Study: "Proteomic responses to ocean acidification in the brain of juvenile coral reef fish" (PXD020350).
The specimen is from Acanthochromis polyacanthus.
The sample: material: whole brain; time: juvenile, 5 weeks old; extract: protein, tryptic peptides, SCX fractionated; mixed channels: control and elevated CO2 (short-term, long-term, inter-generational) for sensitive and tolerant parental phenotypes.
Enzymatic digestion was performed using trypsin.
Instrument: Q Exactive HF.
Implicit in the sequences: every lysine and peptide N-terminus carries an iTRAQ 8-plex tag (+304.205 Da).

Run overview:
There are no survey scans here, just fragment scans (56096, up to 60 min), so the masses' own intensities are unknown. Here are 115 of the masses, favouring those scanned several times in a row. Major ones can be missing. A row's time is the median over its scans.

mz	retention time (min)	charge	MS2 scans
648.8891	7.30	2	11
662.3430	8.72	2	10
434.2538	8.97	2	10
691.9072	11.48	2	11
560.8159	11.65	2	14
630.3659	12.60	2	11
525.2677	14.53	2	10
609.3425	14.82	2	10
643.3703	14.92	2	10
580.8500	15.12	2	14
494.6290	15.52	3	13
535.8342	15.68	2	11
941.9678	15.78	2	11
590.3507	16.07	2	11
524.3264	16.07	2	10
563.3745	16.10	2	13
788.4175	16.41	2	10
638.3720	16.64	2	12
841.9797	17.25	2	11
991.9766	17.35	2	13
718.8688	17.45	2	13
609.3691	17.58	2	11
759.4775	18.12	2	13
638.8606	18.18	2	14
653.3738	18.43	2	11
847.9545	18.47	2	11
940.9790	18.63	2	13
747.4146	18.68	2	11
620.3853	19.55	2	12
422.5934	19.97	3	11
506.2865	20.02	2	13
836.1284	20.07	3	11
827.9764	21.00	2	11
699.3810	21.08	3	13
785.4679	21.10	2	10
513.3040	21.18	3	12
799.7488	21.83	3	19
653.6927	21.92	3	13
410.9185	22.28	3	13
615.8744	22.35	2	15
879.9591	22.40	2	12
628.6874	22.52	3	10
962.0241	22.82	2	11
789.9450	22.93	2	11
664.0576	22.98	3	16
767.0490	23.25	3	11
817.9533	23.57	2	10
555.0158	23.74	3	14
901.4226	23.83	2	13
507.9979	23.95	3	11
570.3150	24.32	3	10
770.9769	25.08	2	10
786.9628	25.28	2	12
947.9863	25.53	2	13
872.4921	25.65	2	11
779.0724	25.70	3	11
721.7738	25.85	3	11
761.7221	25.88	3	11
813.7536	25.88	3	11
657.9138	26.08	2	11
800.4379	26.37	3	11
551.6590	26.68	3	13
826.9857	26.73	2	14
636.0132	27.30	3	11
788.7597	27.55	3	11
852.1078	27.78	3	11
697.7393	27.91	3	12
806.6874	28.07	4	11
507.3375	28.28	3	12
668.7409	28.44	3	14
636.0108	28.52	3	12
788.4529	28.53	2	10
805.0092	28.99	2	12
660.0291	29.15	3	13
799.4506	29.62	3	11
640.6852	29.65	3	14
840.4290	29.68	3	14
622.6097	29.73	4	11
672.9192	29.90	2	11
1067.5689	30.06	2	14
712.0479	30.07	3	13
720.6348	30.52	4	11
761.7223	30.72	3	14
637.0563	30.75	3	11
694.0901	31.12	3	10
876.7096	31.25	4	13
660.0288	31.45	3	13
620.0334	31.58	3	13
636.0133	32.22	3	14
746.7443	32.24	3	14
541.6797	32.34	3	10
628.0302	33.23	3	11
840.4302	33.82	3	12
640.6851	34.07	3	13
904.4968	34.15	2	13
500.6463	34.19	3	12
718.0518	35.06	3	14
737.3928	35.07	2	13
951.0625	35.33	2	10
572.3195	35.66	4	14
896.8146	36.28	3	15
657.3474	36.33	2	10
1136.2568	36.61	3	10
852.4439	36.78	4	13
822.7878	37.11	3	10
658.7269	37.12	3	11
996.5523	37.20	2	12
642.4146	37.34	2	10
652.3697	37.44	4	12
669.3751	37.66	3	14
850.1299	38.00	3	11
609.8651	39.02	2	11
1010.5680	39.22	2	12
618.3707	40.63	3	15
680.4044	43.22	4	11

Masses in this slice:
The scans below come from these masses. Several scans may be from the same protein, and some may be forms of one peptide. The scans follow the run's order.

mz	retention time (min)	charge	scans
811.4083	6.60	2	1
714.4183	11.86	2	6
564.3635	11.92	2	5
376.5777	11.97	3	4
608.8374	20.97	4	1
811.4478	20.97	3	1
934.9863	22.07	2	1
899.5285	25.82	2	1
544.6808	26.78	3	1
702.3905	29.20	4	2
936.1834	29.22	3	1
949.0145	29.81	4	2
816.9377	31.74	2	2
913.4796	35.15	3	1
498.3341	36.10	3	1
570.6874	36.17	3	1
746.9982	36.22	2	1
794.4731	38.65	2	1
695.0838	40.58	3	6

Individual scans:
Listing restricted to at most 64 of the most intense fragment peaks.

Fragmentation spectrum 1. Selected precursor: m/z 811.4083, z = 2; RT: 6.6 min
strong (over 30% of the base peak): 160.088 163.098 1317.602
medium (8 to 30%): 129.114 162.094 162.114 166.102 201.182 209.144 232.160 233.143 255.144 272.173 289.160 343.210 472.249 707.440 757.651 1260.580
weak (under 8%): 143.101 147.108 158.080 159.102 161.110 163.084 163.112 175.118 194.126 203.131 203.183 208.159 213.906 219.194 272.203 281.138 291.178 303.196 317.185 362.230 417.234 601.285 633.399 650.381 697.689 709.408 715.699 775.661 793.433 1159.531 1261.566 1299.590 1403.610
Best hit: GTSQSQQEEAPR
ID confidence: secure, 99%
Protein: RNA polymerase II subunit A C-terminal domain phosphatase (A0A3Q1GQP7)
Peaks accounted for: 343.210 [y3], 129.114 [imm. R], 255.144 [y2-NH3], 472.249 [y4], 1260.580 [y11], 272.173 [y2], 175.118 [y1], 362.230 [b1], 601.285 [y5], 1159.531 [y10]

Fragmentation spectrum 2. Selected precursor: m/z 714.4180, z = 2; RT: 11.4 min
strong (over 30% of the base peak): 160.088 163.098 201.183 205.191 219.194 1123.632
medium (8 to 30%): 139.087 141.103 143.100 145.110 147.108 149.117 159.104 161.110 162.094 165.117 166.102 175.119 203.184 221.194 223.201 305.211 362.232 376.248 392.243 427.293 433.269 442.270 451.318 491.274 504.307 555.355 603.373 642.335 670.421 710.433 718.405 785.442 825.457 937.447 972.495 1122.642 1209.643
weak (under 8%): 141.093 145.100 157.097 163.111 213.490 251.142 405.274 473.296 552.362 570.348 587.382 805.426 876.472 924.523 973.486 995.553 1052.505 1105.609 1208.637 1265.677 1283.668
Best hit: GAAVDSATK
ID confidence: secure, 99%
Protein: Ankyrin 2 (ANK2, A0A3Q1ESW6)
Peaks accounted for: 504.307 [b3], 718.405 [b5], 451.318 [y1], 362.232 [b1], 305.211 [intact tag], 433.269 [b2], 710.433 [y4], 603.373 [b4], 825.457 [y5], 995.553 [y7], 552.362 [y2], 876.472 [b7], 405.274 [a2], 805.426 [b6], 924.523 [y6]

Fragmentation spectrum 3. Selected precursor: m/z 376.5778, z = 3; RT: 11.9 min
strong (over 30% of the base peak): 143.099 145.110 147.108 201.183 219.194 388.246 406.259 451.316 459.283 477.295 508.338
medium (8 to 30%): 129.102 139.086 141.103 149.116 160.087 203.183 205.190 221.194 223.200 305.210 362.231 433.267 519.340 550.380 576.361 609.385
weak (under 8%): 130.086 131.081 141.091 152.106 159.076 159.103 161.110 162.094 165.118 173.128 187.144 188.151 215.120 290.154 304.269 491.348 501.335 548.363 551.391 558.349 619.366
Best hit: TLLALHR
ID confidence: favoured, 75%
Alternatives: something else (outside chance, 25%)
Protein: Large ribosomal subunit protein mL45 (A0A3Q1FMD9), if the peptide is right
Peaks accounted for: 406.259 [b1], 305.210 [intact tag], 609.385 [y5], 519.340 [b2], 501.335 [b2-H2O], 491.348 [a2]

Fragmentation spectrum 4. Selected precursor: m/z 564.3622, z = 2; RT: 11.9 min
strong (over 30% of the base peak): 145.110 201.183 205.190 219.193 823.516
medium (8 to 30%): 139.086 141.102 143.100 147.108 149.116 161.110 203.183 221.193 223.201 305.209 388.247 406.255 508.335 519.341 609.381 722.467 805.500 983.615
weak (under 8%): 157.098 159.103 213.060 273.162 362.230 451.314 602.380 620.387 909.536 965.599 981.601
Best hit: TLLALHR
ID confidence: probable, 90%
Protein: Large ribosomal subunit protein mL45 (A0A3Q1FMD9)
Peaks accounted for: 406.255 [b1], 722.467 [y6], 609.381 [y5], 519.341 [b2]

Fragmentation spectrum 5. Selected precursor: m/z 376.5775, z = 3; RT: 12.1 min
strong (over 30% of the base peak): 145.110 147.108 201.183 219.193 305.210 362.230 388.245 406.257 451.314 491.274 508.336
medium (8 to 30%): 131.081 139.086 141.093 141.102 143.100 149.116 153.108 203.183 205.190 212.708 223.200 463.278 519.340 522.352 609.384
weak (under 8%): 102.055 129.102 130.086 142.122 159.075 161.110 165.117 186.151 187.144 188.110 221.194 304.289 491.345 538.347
The same neutral mass as scan 4, at another charge and at about the same time. Shared peaks include that scan's b1, b2 and y5.
Best hit: TLLALHR
ID confidence: favoured, 80%
Alternatives: something else (outside chance, 20%)
Protein: Large ribosomal subunit protein mL45 (A0A3Q1FMD9), if the peptide is right
Peaks accounted for: 406.257 [b1], 519.340 [b2], 609.384 [y5], 491.345 [a2]

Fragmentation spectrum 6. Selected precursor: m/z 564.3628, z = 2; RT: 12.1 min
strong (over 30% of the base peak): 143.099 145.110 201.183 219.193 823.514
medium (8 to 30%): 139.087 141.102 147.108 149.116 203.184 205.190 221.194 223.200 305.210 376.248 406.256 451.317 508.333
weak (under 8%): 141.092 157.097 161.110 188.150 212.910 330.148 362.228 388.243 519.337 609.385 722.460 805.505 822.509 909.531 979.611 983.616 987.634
Same precursor as scan 4 and at about the same time. Shared peaks include that scan's b1, b2, y5 and y6.
Best hit: TLLALHR
ID confidence: probable, 85%
Alternatives: something else (outside chance, 15%)
Protein: Large ribosomal subunit protein mL45 (A0A3Q1FMD9)
Peaks accounted for: 305.210 [intact tag], 406.256 [b1], 519.337 [b2], 722.460 [y6], 609.385 [y5]

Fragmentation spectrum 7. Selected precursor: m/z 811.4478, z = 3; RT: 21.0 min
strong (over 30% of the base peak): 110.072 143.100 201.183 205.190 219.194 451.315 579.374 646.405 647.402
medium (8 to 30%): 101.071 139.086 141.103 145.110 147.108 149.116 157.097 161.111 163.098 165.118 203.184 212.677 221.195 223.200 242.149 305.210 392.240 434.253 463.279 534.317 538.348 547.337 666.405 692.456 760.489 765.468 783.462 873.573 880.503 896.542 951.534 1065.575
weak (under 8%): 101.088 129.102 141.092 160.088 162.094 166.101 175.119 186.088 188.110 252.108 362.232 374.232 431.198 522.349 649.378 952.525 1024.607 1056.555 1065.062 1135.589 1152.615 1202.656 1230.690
Best hit: SAALLLQNDHNADVQSK
ID confidence: secure, 99%
Protein: Ankyrin 2 (ANK2, A0A3Q1ESW6)
Peaks accounted for: 110.072 [imm. H], 647.402 [b4], 451.315 [y1], 760.489 [b5], 534.317 [b3], 392.240 [b1], 305.210 [intact tag], 538.348 [y2], 873.573 [b6], 101.071 [imm. Q], 463.279 [b2], 951.534 [y6], 765.468 [y4], 1065.575 [y7], 666.405 [y3], 880.503 [y5], 374.232 [y4-H2O^2+], 1230.690 [b9], 649.378 [y3-NH3], 1202.656 [y8]

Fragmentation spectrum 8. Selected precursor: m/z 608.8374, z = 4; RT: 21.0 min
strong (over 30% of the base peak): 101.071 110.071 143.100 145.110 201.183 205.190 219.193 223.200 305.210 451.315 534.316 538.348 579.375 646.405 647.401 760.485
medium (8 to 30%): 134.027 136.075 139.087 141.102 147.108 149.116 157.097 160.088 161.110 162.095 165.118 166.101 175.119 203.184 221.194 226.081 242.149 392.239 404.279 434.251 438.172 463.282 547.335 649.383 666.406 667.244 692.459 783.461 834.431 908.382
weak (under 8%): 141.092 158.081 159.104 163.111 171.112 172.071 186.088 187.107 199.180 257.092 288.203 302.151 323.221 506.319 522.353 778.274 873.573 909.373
The same neutral mass as scan 7, in a different charge state and at about the same time. The peaks in common include scan 7's b2, b3, b4, b5, b6, y1, y2 and y3.
Best hit: SAALLLQNDHNADVQSK
ID confidence: secure, 99%
Protein: Ankyrin 2 (ANK2, A0A3Q1ESW6)
Peaks accounted for: 647.401 [b4], 451.315 [y1], 110.071 [imm. H], 538.348 [y2], 534.316 [b3], 760.485 [b5], 101.071 [imm. Q], 305.210 [intact tag], 463.282 [b2], 649.383 [y3-NH3], 392.239 [b1], 438.172 [internal DHNA], 834.431 [b13^2+], 666.406 [y3], 873.573 [b6], 506.319 [a3]

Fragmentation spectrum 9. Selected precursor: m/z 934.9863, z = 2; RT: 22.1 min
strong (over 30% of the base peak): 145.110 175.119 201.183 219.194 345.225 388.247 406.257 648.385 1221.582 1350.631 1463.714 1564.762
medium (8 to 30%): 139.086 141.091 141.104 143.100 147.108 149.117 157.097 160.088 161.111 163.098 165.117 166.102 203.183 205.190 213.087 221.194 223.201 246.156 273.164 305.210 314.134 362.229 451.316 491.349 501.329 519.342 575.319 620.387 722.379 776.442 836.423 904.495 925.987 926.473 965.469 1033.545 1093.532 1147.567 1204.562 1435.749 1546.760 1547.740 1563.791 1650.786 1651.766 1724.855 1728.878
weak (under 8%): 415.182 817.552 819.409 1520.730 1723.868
Best hit: TLEQQENFTEVAR
ID confidence: secure, 99%
Protein: Ankyrin 2 (ANK2, A0A3Q1ESW6)
Peaks accounted for: 175.119 [y1], 406.257 [b1], 648.385 [b3], 1463.714 [y12], 1221.582 [y10], 1350.631 [y11], 345.225 [y3], 836.423 [y7], 519.342 [b2], 1093.532 [y9], 246.156 [y2], 305.210 [intact tag], 776.442 [b4], 965.469 [y8], 904.495 [b5], 501.329 [b2-H2O], 926.473 [parent-NH3^2+], 925.987 [parent-H2O^2+], 575.319 [y5], 1204.562 [y10-NH3], 491.349 [a2], 1033.545 [b6], 620.387 [a3], 722.379 [y6], 819.409 [y7-NH3]

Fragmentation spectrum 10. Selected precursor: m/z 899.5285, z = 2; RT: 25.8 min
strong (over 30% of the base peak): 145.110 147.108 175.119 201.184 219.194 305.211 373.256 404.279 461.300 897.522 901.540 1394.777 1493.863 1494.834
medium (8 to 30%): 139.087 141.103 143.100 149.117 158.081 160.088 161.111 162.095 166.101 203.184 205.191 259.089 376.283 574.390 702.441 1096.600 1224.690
Best hit: VGLQAQPVNVDVVR
ID confidence: secure, 99%
Protein: Ankyrin 2 (ANK2, A0A3Q1ESW6)
Peaks accounted for: 404.279 [b1], 1394.777 [y13], 175.119 [y1], 897.522 [y8], 461.300 [b2], 373.256 [y3], 901.540 [b6], 305.211 [intact tag], 574.390 [b3], 1224.690 [y11], 1096.600 [y10], 376.283 [a1], 702.441 [b4]

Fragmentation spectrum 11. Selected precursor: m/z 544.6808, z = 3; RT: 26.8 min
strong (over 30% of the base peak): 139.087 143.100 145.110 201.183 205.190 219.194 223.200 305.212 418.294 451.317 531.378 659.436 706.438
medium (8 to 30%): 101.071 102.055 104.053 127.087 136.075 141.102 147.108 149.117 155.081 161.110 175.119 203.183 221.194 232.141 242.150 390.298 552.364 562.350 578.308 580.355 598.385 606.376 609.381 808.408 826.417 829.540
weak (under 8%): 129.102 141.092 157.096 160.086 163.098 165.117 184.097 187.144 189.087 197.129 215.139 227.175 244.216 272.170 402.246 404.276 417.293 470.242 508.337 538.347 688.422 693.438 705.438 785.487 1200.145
Best hit: ILQLGPPGTK
ID confidence: secure, 99%
Protein: Ankyrin 2 (ANK2, A0A3Q1ESW6)
Peaks accounted for: 451.317 [y1], 418.294 [b1], 659.436 [b3], 706.438 [y4], 305.212 [intact tag], 531.378 [b2], 101.071 [imm. Q], 829.540 [b5], 609.381 [y3], 390.298 [a1], 552.364 [y2], 785.487 [y5-H2O], 402.246 [y5^2+], 688.422 [y4-H2O]

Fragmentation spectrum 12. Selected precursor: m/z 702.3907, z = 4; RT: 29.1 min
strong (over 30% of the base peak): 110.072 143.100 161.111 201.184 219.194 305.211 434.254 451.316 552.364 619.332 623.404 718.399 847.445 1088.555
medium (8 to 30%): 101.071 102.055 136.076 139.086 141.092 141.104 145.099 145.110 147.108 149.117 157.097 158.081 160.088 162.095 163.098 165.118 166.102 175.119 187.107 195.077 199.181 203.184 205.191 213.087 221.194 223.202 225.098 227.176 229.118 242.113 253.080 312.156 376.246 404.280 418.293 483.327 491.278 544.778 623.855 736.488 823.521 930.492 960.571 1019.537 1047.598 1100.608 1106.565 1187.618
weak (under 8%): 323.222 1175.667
Best hit: EGQVETASVLLEAGASHSLATK
ID confidence: secure, 99%
Protein: Ankyrin 2 (ANK2, A0A3Q1ESW6)
Peaks accounted for: 619.332 [b3], 451.316 [y1], 110.072 [imm. H], 1088.555 [b8-H2O], 847.445 [b5], 718.399 [b4], 305.211 [intact tag], 623.404 [y3], 434.254 [b1], 552.364 [y2], 823.521 [y5], 736.488 [y4], 102.055 [imm. E], 930.492 [b6-H2O], 491.278 [b2], 101.071 [imm. Q], 1187.618 [b9-H2O], 1106.565 [b8], 1047.598 [y7], 623.855 [y10^2+], 960.571 [y6], 1019.537 [b7], 1175.667 [y9]

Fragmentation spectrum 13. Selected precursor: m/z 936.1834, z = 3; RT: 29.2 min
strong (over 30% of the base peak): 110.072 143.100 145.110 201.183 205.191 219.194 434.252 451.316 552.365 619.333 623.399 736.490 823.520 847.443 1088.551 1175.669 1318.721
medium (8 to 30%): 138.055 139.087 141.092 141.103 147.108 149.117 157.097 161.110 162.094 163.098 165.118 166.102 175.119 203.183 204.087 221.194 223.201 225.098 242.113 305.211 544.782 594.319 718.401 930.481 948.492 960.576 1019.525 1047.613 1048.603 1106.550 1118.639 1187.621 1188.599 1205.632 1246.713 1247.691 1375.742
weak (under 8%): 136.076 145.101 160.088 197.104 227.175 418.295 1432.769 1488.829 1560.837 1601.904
Same neutral mass as scan 12, at another charge and at about the same time. The peaks in common include that scan's y1, y2, y3, y4, y5, y6, y7 and y9.
Best hit: EGQVETASVLLEAGASHSLATK
ID confidence: secure, 99%
Protein: Ankyrin 2 (ANK2, A0A3Q1ESW6)
Peaks accounted for: 110.072 [imm. H], 823.520 [y5], 1088.551 [b8-H2O], 434.252 [b1], 451.316 [y1], 623.399 [y3], 552.365 [y2], 1175.669 [y9], 1318.721 [b10], 736.490 [y4], 619.333 [b3], 847.443 [b5], 1205.632 [b9], 718.401 [b4], 1187.621 [b9-H2O], 1246.713 [y10], 305.211 [intact tag], 960.576 [y6], 1106.550 [b8], 1047.613 [y7], 1019.525 [b7], 225.098 [internal SH], 1375.742 [y11], 948.492 [b6], 1118.639 [y8], 1188.599 [b9-NH3], 930.481 [b6-H2O], 227.175 [internal LL], 1488.829 [y12], 197.104 [internal SH-CO], 1601.904 [y13], 1560.837 [b12]

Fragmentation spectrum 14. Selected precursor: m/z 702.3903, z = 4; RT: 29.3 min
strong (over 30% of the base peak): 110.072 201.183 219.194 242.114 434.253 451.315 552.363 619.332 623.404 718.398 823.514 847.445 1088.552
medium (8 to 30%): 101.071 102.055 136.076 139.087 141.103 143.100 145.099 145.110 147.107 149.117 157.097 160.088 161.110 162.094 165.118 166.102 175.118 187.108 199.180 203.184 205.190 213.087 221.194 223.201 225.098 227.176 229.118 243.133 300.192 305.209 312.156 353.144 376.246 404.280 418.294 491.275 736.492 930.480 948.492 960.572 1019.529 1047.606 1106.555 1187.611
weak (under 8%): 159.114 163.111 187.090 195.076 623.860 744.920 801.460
The same precursor as scan 12 and at about the same time. Shared peaks include that scan's y1, y2, y3, y4, y5, y6, y7 and y10^2+.
Best hit: EGQVETASVLLEAGASHSLATK
ID confidence: secure, 99%
Protein: Ankyrin 2 (ANK2, A0A3Q1ESW6)
Peaks accounted for: 619.332 [b3], 451.315 [y1], 1088.552 [b8-H2O], 847.445 [b5], 718.398 [b4], 110.072 [imm. H], 434.253 [b1], 552.363 [y2], 623.404 [y3], 823.514 [y5], 305.209 [intact tag], 102.055 [imm. E], 199.180 [internal LL-CO], 227.176 [internal LL], 736.492 [y4], 930.480 [b6-H2O], 960.572 [y6], 225.098 [internal SH], 1047.606 [y7], 1106.555 [b8], 187.108 [internal SV], 229.118 [internal VE], 1019.529 [b7], 948.492 [b6], 1187.611 [b9-H2O], 101.071 [imm. Q], 243.133 [internal LE], 300.192 [internal SVL], 491.275 [b2], 801.460 [y13^2+], 623.860 [y10^2+], 744.920 [y12^2+]

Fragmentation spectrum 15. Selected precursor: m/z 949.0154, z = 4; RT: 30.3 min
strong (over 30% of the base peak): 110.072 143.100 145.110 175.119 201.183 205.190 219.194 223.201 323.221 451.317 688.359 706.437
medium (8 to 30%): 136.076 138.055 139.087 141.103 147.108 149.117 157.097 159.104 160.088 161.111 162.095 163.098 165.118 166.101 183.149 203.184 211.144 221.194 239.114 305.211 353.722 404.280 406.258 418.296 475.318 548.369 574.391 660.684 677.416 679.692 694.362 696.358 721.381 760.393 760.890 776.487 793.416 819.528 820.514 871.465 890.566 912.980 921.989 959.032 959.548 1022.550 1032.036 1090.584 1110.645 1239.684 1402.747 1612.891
Best hit: unassigned

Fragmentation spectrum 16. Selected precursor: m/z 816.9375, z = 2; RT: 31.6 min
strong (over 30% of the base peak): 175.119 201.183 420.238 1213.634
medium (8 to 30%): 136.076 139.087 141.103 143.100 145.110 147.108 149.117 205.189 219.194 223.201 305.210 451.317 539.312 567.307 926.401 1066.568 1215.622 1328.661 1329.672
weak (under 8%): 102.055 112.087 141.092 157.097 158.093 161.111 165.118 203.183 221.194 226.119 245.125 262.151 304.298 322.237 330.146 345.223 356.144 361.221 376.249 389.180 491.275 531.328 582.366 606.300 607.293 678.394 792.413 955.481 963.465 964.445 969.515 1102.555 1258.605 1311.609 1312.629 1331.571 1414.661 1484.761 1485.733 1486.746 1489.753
Best hit: DFPQYFAVVSR
ID confidence: secure, 99%
Protein: Ankyrin 2 (ANK2, A0A3Q1ESW6)
Peaks accounted for: 420.238 [b1], 1213.634 [y10], 175.119 [y1], 1066.568 [y9], 539.312 [a2], 567.307 [b2], 136.076 [imm. Y], 305.210 [intact tag], 158.093 [y1-NH3], 262.151 [y2], 226.119 [internal PQ], 678.394 [y6], 245.125 [y2-NH3], 955.481 [b5], 112.087 [imm. R-NH3], 792.413 [b4], 361.221 [y3], 969.515 [y8], 389.180 [internal PQY], 1102.555 [b6], 531.328 [y5]

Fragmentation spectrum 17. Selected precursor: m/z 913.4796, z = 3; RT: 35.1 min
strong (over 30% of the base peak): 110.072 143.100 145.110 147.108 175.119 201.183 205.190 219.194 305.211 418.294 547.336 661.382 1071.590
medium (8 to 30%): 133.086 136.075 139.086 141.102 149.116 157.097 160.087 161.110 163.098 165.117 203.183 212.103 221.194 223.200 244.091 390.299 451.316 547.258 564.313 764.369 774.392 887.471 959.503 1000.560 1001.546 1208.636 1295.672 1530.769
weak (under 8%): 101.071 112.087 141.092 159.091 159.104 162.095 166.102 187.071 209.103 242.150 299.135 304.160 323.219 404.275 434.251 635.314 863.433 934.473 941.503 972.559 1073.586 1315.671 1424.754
Best hit: IENPNSLQDQSHALLNLWADR
ID confidence: secure, 99%
Protein: Ankyrin 2 (ANK2, A0A3Q1ESW6)
Peaks accounted for: 175.119 [y1], 110.072 [imm. H], 418.294 [b1], 1071.590 [y9], 305.211 [intact tag], 661.382 [b3], 547.336 [b2], 1000.560 [y8], 887.471 [y7], 212.103 [internal NP], 1208.636 [y10], 774.392 [y6], 390.299 [a1], 959.503 [b6], 244.091 [internal EN], 547.258 [y4], 1295.672 [y11], 1530.769 [b11], 242.150 [internal LQ], 159.091 [imm. W], 941.503 [b6-H2O], 101.071 [imm. Q], 1315.671 [b9], 187.071 [internal AD], 209.103 [internal HA], 112.087 [imm. R-NH3], 299.135 [internal PNS]

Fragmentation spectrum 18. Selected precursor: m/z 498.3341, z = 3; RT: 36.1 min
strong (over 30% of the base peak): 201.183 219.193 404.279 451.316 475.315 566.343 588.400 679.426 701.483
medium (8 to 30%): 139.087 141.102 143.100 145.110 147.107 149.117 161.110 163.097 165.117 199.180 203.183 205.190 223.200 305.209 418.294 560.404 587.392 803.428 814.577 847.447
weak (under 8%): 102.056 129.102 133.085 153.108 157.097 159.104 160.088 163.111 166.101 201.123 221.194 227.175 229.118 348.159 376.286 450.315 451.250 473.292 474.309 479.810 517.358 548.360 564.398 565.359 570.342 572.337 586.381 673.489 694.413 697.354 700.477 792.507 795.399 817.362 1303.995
Best hit: VALLLLDK
ID confidence: secure, 99%
Protein: Ankyrin 2 (ANK2, A0A3Q1ESW6)
Peaks accounted for: 588.400 [b3], 475.315 [b2], 701.483 [b4], 451.316 [y1], 566.343 [y2], 404.279 [b1], 679.426 [y3], 305.209 [intact tag], 199.180 [internal LL-CO], 560.404 [a3], 227.175 [internal LL], 792.507 [y4], 229.118 [internal LD], 673.489 [a4], 201.123 [internal LD-CO], 376.286 [a1]

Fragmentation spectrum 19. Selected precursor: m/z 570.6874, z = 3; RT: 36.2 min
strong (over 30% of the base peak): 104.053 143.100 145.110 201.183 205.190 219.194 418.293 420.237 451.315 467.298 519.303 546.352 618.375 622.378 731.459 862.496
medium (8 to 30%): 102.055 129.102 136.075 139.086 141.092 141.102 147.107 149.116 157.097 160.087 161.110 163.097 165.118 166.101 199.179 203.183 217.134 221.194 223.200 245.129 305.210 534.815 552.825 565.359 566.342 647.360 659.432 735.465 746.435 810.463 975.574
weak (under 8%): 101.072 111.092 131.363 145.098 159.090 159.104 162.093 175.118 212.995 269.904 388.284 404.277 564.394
Best hit: DVVIMLLGNK
ID confidence: secure, 99%
Protein: small monomeric GTPase (A0A3Q1FCT5)
Peaks accounted for: 618.375 [b3], 451.315 [y1], 731.459 [b4], 622.378 [y3], 104.053 [imm. M], 862.496 [b5], 519.303 [b2], 420.237 [b1], 305.210 [intact tag], 565.359 [y2], 735.465 [y4], 975.574 [b6]

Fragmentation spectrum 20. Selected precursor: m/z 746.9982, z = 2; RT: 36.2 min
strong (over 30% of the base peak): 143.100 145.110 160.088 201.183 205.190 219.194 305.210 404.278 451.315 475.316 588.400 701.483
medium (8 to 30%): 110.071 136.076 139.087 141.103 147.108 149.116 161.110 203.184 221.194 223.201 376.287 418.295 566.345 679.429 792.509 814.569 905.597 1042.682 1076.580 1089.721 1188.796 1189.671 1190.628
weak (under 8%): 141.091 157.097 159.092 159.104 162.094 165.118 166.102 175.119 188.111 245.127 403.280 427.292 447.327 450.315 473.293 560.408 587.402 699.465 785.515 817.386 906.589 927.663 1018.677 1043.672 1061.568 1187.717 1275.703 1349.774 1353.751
The same neutral mass as scan 18, in a different charge state and at about the same time. Shared peaks include scan 18's b1, b2, b3, b4, y1, y2, y3 and y4.
Best hit: VALLLLDK
ID confidence: secure, 99%
Protein: Ankyrin 2 (ANK2, A0A3Q1ESW6)
Peaks accounted for: 404.278 [b1], 451.315 [y1], 475.316 [b2], 588.400 [b3], 305.210 [intact tag], 701.483 [b4], 814.569 [b5], 1089.721 [y7], 792.509 [y4], 566.345 [y2], 679.429 [y3], 1042.682 [b7], 905.597 [y5], 376.287 [a1], 927.663 [b6], 1018.677 [y6], 560.408 [a3], 447.327 [a2]

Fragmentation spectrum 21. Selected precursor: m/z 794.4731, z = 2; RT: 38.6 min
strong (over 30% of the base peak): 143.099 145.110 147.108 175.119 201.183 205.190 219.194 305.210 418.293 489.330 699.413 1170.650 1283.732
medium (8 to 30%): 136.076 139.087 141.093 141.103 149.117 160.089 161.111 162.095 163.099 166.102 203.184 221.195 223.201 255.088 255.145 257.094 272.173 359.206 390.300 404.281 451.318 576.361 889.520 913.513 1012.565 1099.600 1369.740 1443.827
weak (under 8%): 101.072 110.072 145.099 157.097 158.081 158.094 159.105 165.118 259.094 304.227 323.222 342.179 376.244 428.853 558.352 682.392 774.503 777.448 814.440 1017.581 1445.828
Best hit: LASVVDQLVSPR
ID confidence: secure, 99%
Protein: Sulfotransferase (A0A3Q1F7P6)
Peaks accounted for: 418.293 [b1], 699.413 [y6], 1170.650 [y11], 175.119 [y1], 305.210 [intact tag], 489.330 [b2], 1099.600 [y10], 913.513 [y8], 359.206 [y3], 390.300 [a1], 272.173 [y2], 255.145 [y2-NH3], 576.361 [b3], 889.520 [b6], 1012.565 [y9], 342.179 [y3-NH3], 814.440 [y7], 774.503 [b5], 101.072 [imm. Q], 1017.581 [b7], 558.352 [b3-H2O], 158.094 [y1-NH3], 682.392 [y6-NH3]

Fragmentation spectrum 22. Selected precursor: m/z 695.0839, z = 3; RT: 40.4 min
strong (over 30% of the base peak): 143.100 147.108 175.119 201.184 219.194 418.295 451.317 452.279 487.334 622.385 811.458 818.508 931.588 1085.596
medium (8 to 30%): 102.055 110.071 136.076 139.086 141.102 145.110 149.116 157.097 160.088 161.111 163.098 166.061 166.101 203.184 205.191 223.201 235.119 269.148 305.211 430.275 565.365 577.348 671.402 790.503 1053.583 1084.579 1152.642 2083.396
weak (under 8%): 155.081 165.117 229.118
Best hit: FLGPVIVEIPHFAALR
ID confidence: secure, 99%
Protein: Ankyrin 2 (ANK2, A0A3Q1ESW6)
Peaks accounted for: 811.458 [y7], 818.508 [b5], 622.385 [b3], 175.119 [y1], 931.588 [b6], 452.279 [b1], 305.211 [intact tag], 577.348 [y5], 565.365 [b2], 110.071 [imm. H], 1152.642 [y10], 1053.583 [y9], 430.275 [y4], 102.055 [imm. E]

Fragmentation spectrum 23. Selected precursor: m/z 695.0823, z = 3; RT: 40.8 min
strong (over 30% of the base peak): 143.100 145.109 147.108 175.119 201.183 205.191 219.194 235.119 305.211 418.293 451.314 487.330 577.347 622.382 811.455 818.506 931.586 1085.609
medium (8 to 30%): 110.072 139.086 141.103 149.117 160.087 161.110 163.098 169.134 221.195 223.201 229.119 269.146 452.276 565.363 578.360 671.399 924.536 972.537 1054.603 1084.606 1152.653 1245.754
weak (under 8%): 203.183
The same precursor as scan 22 and at about the same time. Shared peaks include that scan's b2, b3, b5, b6, y1, y5, y7 and y10.
Best hit: FLGPVIVEIPHFAALR
ID confidence: secure, 99%
Protein: Ankyrin 2 (ANK2, A0A3Q1ESW6)
Peaks accounted for: 811.455 [y7], 622.382 [b3], 818.506 [b5], 305.211 [intact tag], 577.347 [y5], 931.586 [b6], 175.119 [y1], 452.276 [b1], 565.363 [b2], 110.072 [imm. H], 1152.653 [y10], 924.536 [y8]

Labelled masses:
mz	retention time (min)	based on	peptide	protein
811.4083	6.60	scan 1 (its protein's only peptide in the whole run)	GTSQSQQEEAPR	RNA polymerase II subunit A C-terminal domain phosphatase (A0A3Q1GQP7) (rests on one peptide)
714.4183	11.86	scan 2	GAAVDSATK	ANK2
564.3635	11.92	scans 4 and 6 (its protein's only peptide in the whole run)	TLLALHR	Large ribosomal subunit protein mL45 (A0A3Q1FMD9) (rests on one peptide)
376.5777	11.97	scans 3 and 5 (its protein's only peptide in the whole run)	TLLALHR (uncertain)	Large ribosomal subunit protein mL45 (A0A3Q1FMD9), if the peptide is right (rests on one peptide)
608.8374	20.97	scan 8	SAALLLQNDHNADVQSK	ANK2
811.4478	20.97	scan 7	SAALLLQNDHNADVQSK	ANK2
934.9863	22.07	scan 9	TLEQQENFTEVAR	ANK2
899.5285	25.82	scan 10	VGLQAQPVNVDVVR	ANK2
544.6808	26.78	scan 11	ILQLGPPGTK	ANK2
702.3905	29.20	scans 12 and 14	EGQVETASVLLEAGASHSLATK	ANK2
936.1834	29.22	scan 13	EGQVETASVLLEAGASHSLATK	ANK2
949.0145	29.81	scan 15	unknown	-
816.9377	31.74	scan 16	DFPQYFAVVSR	ANK2
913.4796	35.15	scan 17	IENPNSLQDQSHALLNLWADR	ANK2
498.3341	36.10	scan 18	VALLLLDK	ANK2
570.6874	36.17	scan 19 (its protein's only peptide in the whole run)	DVVIMLLGNK	small monomeric GTPase (A0A3Q1FCT5) (rests on one peptide)
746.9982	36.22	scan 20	VALLLLDK	ANK2
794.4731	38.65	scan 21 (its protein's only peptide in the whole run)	LASVVDQLVSPR	Sulfotransferase (A0A3Q1F7P6) (rests on one peptide)
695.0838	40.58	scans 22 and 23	FLGPVIVEIPHFAALR	ANK2

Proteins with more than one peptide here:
- Scans 2, 7, 8, 9, 10, 11, 12, 13, 14, 16, 17, 18, 20, 22 and 23: 10 peptides of Ankyrin 2 (ANK2, A0A3Q1ESW6). These scans cover residues 44-52, 164-180, 497-518, 568-575, 1014-1039, 1097-1107, 1145-1158, 1308-1320 and 1470-1490 of its 1705 residues.